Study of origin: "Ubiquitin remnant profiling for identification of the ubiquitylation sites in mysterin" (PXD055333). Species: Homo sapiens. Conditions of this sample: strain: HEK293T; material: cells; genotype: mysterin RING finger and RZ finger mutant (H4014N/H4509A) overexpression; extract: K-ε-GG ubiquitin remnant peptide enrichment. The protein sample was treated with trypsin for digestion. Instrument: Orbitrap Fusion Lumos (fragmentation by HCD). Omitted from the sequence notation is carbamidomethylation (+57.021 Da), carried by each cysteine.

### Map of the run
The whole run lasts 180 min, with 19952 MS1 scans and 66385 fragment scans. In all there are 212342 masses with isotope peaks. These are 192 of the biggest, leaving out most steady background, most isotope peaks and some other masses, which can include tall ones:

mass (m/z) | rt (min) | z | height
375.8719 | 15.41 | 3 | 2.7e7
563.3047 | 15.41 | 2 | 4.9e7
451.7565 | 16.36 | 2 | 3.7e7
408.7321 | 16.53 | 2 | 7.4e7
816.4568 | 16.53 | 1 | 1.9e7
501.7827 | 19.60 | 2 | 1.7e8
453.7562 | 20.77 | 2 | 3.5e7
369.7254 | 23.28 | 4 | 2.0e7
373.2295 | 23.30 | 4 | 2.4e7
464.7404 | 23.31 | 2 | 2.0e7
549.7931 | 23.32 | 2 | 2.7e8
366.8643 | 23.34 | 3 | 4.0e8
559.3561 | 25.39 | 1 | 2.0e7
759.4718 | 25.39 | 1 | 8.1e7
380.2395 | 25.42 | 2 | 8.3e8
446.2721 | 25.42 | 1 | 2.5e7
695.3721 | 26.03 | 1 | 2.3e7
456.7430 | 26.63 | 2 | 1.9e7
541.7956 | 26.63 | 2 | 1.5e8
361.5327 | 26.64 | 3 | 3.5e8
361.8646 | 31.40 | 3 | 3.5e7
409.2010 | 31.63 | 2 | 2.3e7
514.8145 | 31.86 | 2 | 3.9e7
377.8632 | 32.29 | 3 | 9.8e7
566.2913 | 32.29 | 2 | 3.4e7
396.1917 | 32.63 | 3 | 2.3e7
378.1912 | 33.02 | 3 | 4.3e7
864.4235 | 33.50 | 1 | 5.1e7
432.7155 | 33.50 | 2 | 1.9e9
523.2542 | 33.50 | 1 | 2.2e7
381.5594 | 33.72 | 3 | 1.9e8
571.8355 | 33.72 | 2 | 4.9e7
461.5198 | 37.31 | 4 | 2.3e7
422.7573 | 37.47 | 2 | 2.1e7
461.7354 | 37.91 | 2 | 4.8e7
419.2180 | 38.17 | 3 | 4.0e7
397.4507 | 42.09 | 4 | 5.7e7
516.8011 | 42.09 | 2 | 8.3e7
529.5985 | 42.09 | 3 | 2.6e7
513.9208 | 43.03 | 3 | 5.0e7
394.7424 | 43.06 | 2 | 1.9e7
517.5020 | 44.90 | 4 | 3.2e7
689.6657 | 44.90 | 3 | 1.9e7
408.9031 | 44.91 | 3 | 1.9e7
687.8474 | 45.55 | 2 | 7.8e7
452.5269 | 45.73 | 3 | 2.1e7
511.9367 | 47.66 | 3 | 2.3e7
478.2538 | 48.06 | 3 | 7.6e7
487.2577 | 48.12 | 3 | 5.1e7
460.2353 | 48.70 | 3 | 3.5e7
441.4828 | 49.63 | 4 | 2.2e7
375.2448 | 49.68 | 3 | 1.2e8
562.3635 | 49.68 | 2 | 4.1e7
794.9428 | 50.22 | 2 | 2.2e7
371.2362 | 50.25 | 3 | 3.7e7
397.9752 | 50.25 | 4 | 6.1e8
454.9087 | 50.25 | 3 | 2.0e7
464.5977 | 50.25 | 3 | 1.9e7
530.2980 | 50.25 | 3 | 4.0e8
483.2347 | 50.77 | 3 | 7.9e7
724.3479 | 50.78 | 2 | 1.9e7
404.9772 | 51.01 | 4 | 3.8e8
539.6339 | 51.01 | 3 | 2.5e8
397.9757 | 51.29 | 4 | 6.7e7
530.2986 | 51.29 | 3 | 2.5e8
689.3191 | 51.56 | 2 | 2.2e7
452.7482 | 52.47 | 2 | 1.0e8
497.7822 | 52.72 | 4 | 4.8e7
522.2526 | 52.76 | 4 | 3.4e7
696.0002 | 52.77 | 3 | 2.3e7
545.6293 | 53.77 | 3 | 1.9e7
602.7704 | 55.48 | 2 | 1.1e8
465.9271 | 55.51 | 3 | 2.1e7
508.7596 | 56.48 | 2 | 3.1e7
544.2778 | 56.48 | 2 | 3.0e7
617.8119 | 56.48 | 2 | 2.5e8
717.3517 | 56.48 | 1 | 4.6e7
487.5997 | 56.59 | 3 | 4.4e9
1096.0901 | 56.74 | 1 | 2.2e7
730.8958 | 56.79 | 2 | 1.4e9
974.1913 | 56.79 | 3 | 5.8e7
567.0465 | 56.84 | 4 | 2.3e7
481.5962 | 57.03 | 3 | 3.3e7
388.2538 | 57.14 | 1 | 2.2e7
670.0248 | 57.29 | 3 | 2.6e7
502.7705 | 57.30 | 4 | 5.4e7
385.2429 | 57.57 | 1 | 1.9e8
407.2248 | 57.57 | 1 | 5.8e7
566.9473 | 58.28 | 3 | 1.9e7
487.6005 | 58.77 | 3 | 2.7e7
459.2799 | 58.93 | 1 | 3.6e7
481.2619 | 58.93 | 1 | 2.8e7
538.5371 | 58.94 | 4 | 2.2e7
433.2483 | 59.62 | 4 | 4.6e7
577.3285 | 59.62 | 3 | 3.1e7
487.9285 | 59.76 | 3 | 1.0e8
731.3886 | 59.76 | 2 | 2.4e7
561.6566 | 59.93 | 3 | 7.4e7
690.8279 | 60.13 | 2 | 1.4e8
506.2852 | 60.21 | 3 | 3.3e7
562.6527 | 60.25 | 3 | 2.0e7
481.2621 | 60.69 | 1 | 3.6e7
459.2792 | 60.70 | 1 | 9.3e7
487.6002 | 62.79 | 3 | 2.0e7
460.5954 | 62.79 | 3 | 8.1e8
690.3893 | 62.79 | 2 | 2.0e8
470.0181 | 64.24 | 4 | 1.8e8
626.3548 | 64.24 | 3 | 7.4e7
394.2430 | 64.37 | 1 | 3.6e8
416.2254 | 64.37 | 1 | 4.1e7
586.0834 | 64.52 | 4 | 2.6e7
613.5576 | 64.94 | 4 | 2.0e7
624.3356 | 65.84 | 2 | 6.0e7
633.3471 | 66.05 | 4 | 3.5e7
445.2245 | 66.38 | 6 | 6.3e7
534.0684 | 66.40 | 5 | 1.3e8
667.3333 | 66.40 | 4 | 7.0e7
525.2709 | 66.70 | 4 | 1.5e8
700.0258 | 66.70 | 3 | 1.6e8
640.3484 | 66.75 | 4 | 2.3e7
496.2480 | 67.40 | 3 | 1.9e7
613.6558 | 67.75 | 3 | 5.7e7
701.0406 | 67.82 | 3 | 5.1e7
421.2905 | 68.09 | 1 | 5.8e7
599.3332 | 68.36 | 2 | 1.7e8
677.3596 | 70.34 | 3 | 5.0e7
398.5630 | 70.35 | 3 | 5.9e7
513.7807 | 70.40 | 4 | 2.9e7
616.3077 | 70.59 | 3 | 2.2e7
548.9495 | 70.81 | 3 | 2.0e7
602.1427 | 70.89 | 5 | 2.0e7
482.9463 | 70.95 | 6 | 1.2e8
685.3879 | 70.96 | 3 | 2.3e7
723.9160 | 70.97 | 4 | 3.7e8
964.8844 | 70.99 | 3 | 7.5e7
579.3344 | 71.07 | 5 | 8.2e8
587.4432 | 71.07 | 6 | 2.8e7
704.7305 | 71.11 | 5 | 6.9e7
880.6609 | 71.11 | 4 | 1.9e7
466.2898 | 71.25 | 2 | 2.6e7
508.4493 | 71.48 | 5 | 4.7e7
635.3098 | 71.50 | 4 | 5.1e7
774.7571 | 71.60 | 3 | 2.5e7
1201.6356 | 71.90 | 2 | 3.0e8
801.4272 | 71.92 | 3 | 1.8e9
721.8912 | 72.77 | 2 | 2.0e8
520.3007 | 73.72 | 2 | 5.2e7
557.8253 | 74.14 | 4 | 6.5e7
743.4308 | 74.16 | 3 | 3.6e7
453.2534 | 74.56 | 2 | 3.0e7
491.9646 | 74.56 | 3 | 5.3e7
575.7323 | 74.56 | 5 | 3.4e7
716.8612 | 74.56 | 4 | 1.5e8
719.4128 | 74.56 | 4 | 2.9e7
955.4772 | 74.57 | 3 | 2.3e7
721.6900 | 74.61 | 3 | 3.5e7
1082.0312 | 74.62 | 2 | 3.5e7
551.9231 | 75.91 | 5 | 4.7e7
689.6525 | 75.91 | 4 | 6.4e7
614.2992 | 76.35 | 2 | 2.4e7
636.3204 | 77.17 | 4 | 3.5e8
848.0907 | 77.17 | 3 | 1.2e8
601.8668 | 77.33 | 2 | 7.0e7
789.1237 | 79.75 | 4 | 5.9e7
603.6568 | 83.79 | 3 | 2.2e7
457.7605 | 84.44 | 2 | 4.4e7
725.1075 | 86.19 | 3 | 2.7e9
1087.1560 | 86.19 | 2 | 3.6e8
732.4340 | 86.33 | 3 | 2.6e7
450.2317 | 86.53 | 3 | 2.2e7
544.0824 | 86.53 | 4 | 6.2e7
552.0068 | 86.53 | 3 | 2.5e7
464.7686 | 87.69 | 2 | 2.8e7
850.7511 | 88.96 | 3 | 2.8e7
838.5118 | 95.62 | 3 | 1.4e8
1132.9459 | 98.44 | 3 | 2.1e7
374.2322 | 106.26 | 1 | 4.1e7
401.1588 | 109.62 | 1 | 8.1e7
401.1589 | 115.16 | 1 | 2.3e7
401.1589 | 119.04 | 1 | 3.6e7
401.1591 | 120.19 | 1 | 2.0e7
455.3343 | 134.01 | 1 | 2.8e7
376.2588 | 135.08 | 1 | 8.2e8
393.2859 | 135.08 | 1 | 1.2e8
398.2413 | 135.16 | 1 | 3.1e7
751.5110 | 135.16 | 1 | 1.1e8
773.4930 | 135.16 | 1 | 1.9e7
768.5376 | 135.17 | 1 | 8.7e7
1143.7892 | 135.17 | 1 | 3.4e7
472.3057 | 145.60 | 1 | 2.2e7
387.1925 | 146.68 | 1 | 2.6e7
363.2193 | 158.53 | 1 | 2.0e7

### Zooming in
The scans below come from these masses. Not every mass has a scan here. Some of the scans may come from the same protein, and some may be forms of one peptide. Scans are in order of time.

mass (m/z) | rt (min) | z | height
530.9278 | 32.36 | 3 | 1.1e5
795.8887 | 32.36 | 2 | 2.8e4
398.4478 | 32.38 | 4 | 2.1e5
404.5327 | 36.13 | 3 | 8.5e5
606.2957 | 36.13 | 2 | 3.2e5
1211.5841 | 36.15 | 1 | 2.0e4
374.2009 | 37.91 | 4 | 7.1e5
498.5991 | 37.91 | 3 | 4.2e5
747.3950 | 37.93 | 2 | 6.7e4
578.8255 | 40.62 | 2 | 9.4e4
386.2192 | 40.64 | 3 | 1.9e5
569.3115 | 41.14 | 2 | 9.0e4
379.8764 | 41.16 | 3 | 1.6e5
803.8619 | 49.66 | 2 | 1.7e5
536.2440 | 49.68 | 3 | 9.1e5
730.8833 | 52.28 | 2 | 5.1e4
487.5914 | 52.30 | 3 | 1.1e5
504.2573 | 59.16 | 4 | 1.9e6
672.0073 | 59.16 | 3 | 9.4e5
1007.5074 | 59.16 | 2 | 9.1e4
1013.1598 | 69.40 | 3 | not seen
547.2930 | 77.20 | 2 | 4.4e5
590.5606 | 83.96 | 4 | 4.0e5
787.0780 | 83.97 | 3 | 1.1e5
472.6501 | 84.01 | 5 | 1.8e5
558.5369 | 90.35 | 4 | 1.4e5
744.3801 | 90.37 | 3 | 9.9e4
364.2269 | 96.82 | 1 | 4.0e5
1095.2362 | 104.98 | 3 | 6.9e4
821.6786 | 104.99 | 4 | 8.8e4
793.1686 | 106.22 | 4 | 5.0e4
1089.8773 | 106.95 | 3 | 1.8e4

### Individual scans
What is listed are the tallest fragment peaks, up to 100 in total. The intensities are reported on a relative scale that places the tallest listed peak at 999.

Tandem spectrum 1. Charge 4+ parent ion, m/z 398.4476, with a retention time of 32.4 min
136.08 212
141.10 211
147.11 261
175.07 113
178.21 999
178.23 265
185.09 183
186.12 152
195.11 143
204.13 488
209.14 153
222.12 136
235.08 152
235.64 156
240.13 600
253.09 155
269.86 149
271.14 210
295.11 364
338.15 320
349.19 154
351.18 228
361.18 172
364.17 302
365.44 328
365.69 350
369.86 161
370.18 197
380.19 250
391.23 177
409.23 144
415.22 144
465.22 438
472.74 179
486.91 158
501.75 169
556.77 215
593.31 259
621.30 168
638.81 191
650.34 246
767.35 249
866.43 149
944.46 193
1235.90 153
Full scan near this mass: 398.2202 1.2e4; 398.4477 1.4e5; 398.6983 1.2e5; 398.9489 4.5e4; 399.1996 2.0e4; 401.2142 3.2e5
What each peak is: 147.11 y1; 204.13 y2; 364.17 y3; 465.22 y4; 593.31 y5; 415.22 y7^2; 944.46 y8; 472.74 y8^2; 186.12 y2-18
ID: EK(+114.04)FQDHVKTCGK
Confidence: 95%
Protein: TNF receptor-associated factor 2 (TRAF2, Q12933)

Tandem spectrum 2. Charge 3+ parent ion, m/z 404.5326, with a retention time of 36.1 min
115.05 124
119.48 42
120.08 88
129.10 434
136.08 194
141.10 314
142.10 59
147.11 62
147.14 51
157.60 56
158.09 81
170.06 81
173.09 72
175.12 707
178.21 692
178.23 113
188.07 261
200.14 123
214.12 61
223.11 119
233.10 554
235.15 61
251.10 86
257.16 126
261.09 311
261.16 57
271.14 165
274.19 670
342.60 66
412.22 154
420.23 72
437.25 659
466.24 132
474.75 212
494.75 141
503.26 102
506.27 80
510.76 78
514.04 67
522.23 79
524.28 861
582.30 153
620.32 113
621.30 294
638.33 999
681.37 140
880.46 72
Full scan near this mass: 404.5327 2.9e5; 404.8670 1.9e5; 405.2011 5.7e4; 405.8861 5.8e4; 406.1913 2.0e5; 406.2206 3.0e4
What each peak is: 175.12 y1; 274.19 y2; 437.25 y3; 524.28 y4; 638.33 y5; 880.46 y6; 261.09 b2; 158.09 y1-17; 257.16 y2-17; 420.23 y3-17; 506.27 y4-18; 620.32 y5-18; 621.30 y5-17; 233.10 a2; 223.11 SY-28 internal; 251.10 SY internal; 136.08 Y immonium
ID: MEAK(+114.04)NSYVR
Confidence: 99%
Protein: TNF receptor-associated factor 2 (TRAF2, Q12933)

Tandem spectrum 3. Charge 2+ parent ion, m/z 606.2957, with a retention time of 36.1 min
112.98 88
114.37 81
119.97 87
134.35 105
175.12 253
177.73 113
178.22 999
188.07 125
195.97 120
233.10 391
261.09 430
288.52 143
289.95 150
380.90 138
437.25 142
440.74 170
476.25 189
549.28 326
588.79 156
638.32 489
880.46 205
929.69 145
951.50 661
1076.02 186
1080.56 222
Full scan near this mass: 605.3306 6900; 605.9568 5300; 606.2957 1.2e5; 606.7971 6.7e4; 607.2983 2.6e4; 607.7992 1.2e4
The same neutral mass as scan 2, in a different charge state and at about the same time. Shared peaks include that scan's b2, y1, y3, y5 and y6.
What each peak is: 175.12 y1; 437.25 y3; 638.32 y5; 880.46 y6; 440.74 y6^2; 951.50 y7; 476.25 y7^2; 1080.56 y8; 261.09 b2; 233.10 a2
ID: MEAK(+114.04)NSYVR
Confidence: 99%
Protein: TNF receptor-associated factor 2 (TRAF2, Q12933)

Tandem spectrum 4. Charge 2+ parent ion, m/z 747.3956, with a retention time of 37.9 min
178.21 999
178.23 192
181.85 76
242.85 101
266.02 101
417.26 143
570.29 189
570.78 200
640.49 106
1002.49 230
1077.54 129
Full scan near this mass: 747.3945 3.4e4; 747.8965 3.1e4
What each peak is: 417.26 y2; 1002.49 y8; 570.29 y9^2; 1077.54 b10; 570.78 y9^2 13C
ID: LLQHGINADDK(+114.04)R
Confidence: 90%
Protein: Importin-9 (IPO9, Q96P70)

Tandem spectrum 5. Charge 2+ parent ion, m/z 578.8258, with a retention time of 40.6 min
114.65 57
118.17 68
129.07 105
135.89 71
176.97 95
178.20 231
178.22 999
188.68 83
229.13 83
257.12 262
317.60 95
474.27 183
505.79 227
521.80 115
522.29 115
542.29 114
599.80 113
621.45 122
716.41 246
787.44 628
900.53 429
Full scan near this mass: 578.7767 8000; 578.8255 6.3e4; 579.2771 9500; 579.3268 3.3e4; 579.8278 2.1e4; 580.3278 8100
What each peak is: 474.27 y4; 716.41 y5; 787.44 y6; 900.53 y7; 129.07 b2; 257.12 b3; 505.79 y8-18^2; 229.13 a3; 542.29 LAK(+114.04)D internal
ID: GAQLAK(+114.04)DIAR
Confidence: 99%
Protein: U2 small nuclear ribonucleoprotein A' (SNRPA1, P09661)

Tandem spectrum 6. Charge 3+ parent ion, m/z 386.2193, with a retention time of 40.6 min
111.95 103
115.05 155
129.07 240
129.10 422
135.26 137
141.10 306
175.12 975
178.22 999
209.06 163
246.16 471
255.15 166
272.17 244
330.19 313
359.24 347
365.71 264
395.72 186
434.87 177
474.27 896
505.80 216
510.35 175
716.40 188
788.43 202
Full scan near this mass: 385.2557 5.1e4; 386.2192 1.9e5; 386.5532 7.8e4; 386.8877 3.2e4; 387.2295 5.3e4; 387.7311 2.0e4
Same neutral mass as scan 5, at another charge and at about the same time. Shared peaks include scan 5's b2, y4 and y5.
What each peak is: 175.12 y1; 246.16 y2; 359.24 y3; 474.27 y4; 716.40 y5; 129.07 b2
ID: GAQLAK(+114.04)DIAR
Confidence: 99%
Protein: U2 small nuclear ribonucleoprotein A' (SNRPA1, P09661)

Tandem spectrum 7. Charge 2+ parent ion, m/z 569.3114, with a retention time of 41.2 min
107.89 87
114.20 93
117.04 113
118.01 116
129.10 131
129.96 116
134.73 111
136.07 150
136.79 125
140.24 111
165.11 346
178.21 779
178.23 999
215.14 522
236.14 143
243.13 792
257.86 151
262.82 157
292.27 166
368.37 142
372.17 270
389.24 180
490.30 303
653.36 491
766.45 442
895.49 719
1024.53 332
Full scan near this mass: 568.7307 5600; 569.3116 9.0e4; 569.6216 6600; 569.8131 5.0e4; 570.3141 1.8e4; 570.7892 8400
What each peak is: 490.30 y3; 653.36 y4; 766.45 y5; 895.49 y6; 1024.53 y7; 243.13 b2; 372.17 b3; 129.10 y1-18; 215.14 a2; 136.07 Y immonium
ID: LEELYTK(+114.04)K
Confidence: 95%
Protein: 26S proteasome non-ATPase regulatory subunit 13 (PSMD13, Q9UNM6)

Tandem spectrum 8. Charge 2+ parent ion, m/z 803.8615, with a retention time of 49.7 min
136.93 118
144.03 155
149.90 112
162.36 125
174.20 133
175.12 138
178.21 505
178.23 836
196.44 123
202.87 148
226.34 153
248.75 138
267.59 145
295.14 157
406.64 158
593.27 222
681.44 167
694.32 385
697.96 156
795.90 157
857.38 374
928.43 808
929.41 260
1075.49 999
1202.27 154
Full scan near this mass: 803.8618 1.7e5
What each peak is: 175.12 y1; 593.27 y5; 694.32 y6; 857.38 y7; 928.43 y8; 1075.49 y9
ID: SDSK(+114.04)FAYTGTEMR
Confidence: 99%
Protein: Lys-63-specific deubiquitinase BRCC36 (BRCC3, P46736)

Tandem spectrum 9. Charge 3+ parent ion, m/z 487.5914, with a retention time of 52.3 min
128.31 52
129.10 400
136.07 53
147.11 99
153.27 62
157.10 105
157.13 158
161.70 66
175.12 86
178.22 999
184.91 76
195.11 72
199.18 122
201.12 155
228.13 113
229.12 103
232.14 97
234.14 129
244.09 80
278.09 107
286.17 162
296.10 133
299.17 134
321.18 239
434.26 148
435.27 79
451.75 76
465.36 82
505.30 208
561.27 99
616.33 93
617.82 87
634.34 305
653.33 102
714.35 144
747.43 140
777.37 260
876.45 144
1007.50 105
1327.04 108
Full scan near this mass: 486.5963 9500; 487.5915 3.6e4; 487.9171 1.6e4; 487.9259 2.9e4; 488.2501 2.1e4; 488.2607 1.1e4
What each peak is: 147.11 y1; 234.14 y2; 321.18 y3; 434.26 y4; 505.30 y5; 634.34 y6; 747.43 y7; 229.12 b2; 714.35 b5; 129.10 y1-18; 616.33 y6-18; 201.12 a2
ID: LDQDK(+114.04)IEALSSK
Confidence: 99%
Protein: TNF receptor-associated factor 2 (TRAF2, Q12933)

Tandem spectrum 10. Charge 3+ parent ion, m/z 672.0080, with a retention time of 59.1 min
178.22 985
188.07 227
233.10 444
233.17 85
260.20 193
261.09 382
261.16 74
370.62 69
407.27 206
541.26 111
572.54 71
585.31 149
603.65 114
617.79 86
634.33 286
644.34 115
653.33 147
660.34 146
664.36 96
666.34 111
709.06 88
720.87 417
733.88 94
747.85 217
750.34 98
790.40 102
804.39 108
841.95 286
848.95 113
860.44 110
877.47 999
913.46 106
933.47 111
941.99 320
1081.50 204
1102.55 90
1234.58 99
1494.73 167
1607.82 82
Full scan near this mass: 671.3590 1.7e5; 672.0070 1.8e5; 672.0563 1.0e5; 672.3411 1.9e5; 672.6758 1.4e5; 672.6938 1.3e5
Relative to scan 3, this peptide measures about 802.43 Da heavier. Shared peaks include that scan's b2. Shifted by that mass, divided by the ion's charge: that scan's y6^2 to 841.95 (y13^2 here), y7^2 to 877.47 (y14^2 here).
What each peak is: 260.20 y2; 407.27 y3; 720.87 y12^2; 841.95 y13^2; 877.47 y14^2; 585.31 y14^3; 941.99 y15^2; 261.09 b2; 747.85 b12^2; 933.47 y15-17^2; 233.10 a2; 666.34 precursor-17^3; 233.17 IF-28 internal; 261.16 IF internal
ID: MEAK(+114.04)NSYVRDDAIFIK
Confidence: 90%
Protein: TNF receptor-associated factor 2 (TRAF2, Q12933)

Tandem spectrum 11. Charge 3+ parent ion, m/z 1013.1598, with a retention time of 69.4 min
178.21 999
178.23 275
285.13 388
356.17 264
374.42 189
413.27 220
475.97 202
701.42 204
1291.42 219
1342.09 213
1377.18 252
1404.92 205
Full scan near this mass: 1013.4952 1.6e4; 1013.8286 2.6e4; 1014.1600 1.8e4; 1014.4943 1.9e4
What each peak is: 701.42 y5; 1377.18 y22^2; 285.13 b2; 356.17 b3
ID: FHAIGCLETVEGEK(+114.04)QQEHEVQWLR
Confidence: 60%
Protein: TNF receptor-associated factor 2 (TRAF2, Q12933), if the peptide is right

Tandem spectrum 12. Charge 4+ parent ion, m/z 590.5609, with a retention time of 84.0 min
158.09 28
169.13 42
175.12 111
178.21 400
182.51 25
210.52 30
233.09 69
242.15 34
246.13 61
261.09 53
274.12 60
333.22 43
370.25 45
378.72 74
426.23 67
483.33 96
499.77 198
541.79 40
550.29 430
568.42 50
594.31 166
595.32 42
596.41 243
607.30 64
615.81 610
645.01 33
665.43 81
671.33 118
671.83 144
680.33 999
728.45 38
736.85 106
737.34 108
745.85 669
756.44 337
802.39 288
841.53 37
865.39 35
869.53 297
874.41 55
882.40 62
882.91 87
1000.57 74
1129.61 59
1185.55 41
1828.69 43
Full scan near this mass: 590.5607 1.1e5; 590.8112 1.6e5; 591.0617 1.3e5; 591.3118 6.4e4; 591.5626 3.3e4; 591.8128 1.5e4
What each peak is: 175.12 y1; 594.31 y5; 499.77 y8^2; 550.29 y9^2; 615.81 y10^2; 680.33 y11^2; 745.85 y12^2; 802.39 y13^2; 882.40 y14^2; 370.25 b3; 483.33 b4; 596.41 b5; 756.44 b6; 378.72 b6^2; 869.53 b7; 1000.57 b8; 1129.61 b9; 158.09 y1-17; 607.30 y10-17^2; 671.33 y11-18^2; 671.83 y11-17^2; 736.85 y12-18^2; 737.34 y12-17^2; 568.42 a5; 728.45 a6; 841.53 a7; 233.09 MT internal; 242.15 IQ internal; 246.13 LC-28 internal; 261.09 ME internal; 274.12 LC internal; 882.91 y14^2 13C
ID: KIQLLCLMEMTFTRPANHR
Confidence: 99%
Protein: 26S proteasome non-ATPase regulatory subunit 13 (PSMD13, Q9UNM6)

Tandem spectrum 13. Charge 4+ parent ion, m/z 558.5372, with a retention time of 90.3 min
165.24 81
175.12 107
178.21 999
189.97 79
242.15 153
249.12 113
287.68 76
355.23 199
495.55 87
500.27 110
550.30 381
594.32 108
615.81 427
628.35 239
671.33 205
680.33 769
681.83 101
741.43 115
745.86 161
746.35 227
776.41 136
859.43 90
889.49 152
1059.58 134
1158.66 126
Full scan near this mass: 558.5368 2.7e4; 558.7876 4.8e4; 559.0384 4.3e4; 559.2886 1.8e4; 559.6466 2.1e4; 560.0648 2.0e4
Compared with scan 12, this peptide measures about 128.09 Da lighter. The peaks in common include that scan's y1, y5, y9^2, y10^2, y11^2 and y12^2. Moved by the same mass: scan 12's b3 to 242.15 (b2 here), b4 to 355.23 (b3 here), b6 to 628.35 (b5 here), b7 to 741.43 (b6 here).
What each peak is: 175.12 y1; 594.32 y5; 550.30 y9^2; 615.81 y10^2; 680.33 y11^2; 745.86 y12^2; 242.15 b2; 355.23 b3; 628.35 b5; 741.43 b6; 671.33 y11-18^2; 859.43 b14-17^2; 249.12 TF internal; 746.35 y12^2 13C
ID: IQLLCLMEMTFTRPANHR
Confidence: 99%
Protein: 26S proteasome non-ATPase regulatory subunit 13 (PSMD13, Q9UNM6)

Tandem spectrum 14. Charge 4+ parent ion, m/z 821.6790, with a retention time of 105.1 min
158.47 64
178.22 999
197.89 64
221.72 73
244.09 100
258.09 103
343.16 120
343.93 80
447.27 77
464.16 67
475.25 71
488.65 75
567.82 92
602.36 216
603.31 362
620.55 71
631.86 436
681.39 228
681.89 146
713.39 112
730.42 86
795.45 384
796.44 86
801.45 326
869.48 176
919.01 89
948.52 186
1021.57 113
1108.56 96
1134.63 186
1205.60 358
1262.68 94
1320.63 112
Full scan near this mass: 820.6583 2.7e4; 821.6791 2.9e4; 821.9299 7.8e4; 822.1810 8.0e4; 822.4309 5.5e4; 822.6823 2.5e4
What each peak is: 602.36 y6; 730.42 y7; 801.45 y8; 948.52 y9; 1108.56 y10; 1205.60 y11; 603.31 y11^2; 1320.63 y12; 1021.57 b7; 1134.63 b8; 567.82 b8^2; 1262.68 b9; 631.86 b9^2; 681.39 b10^2; 795.45 b12^2; 713.39 y7-17; 244.09 QD internal; 258.09 PC internal; 475.25 VLDF internal
ID: K(+114.04)LWHQLTLQVLDFVQDPCFAQGDGLIK
Confidence: 90%
Protein: 26S proteasome non-ATPase regulatory subunit 13 (PSMD13, Q9UNM6)

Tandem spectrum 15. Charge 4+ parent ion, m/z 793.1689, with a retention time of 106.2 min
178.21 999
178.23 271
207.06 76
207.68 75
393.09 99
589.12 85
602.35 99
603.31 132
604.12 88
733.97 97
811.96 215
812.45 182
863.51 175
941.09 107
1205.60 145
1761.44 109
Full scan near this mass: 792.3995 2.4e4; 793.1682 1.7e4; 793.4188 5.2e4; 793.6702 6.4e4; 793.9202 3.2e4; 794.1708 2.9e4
Against scan 14, this peptide measures about 114.04 Da lighter. Shared peaks include scan 14's y6, y11 and y11^2.
What each peak is: 602.35 y6; 1205.60 y11; 603.31 y11^2; 811.96 b13^2
ID: KLWHQLTLQVLDFVQDPCFAQGDGLIK
Confidence: 60%
Protein: 26S proteasome non-ATPase regulatory subunit 13 (PSMD13, Q9UNM6), if the peptide is right

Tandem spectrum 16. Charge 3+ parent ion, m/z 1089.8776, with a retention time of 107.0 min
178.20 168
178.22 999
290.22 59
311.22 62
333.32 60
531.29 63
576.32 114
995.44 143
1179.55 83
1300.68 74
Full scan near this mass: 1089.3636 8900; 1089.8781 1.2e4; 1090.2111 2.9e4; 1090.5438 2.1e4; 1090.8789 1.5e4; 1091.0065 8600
What each peak is: 531.29 y4; 995.44 y8; 1179.55 y10; 576.32 b4
ID: GYK(+114.04)IPVIENLGATLDQFDAIDFSDNEIR
Confidence: 60%
Protein: U2 small nuclear ribonucleoprotein A' (SNRPA1, P09661), if the peptide is right

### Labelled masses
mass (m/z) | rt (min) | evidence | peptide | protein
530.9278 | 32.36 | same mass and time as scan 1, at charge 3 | EK(+114.04)FQDHVKTCGK | TRAF2
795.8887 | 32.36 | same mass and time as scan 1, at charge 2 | EK(+114.04)FQDHVKTCGK | TRAF2
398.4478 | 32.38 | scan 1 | EK(+114.04)FQDHVKTCGK | TRAF2
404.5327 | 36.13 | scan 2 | MEAK(+114.04)NSYVR | TRAF2
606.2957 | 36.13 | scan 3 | MEAK(+114.04)NSYVR | TRAF2
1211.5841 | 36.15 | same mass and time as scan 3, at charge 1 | MEAK(+114.04)NSYVR | TRAF2
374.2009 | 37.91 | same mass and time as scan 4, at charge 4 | LLQHGINADDK(+114.04)R | IPO9
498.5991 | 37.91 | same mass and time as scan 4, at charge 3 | LLQHGINADDK(+114.04)R | IPO9
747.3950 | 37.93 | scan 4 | LLQHGINADDK(+114.04)R | IPO9
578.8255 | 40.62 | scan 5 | GAQLAK(+114.04)DIAR | SNRPA1
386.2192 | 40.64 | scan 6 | GAQLAK(+114.04)DIAR | SNRPA1
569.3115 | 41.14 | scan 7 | LEELYTK(+114.04)K | PSMD13
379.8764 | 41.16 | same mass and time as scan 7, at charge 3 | LEELYTK(+114.04)K | PSMD13
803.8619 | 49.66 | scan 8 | SDSK(+114.04)FAYTGTEMR | BRCC3
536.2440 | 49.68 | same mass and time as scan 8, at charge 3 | SDSK(+114.04)FAYTGTEMR | BRCC3
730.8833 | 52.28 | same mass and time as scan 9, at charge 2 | LDQDK(+114.04)IEALSSK | TRAF2
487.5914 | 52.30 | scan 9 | LDQDK(+114.04)IEALSSK | TRAF2
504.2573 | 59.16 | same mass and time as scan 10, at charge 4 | MEAK(+114.04)NSYVRDDAIFIK | TRAF2
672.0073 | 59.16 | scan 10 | MEAK(+114.04)NSYVRDDAIFIK | TRAF2
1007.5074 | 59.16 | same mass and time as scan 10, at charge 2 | MEAK(+114.04)NSYVRDDAIFIK | TRAF2
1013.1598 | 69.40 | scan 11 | FHAIGCLETVEGEK(+114.04)QQEHEVQWLR (uncertain) | TRAF2, if the peptide is right
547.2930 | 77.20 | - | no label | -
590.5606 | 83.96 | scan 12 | KIQLLCLMEMTFTRPANHR | PSMD13
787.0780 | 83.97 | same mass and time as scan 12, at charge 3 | KIQLLCLMEMTFTRPANHR | PSMD13
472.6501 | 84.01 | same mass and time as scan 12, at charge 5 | KIQLLCLMEMTFTRPANHR | PSMD13
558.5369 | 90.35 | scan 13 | IQLLCLMEMTFTRPANHR | PSMD13
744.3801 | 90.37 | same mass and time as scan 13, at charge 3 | IQLLCLMEMTFTRPANHR | PSMD13
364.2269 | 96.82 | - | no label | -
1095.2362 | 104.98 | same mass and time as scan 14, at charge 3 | K(+114.04)LWHQLTLQVLDFVQDPCFAQGDGLIK | PSMD13
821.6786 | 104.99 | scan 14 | K(+114.04)LWHQLTLQVLDFVQDPCFAQGDGLIK | PSMD13
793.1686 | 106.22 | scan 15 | KLWHQLTLQVLDFVQDPCFAQGDGLIK (uncertain) | PSMD13, if the peptide is right
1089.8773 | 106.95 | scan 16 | GYK(+114.04)IPVIENLGATLDQFDAIDFSDNEIR (uncertain) | SNRPA1, if the peptide is right

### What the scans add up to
- Scans 1, 2, 3, 9 and 10: 4 peptides of TNF receptor-associated factor 2 (TRAF2, Q12933). These scans cover residues 200-211, 309-320 and 478-493 of its 501 residues. Scan 11 may belong here too.
- Scans 7, 12, 13 and 14: 4 peptides of 26S proteasome non-ATPase regulatory subunit 13 (PSMD13, Q9UNM6). These scans cover residues 25-58 and 271-289 of its 376 residues. Scan 15 may belong here too.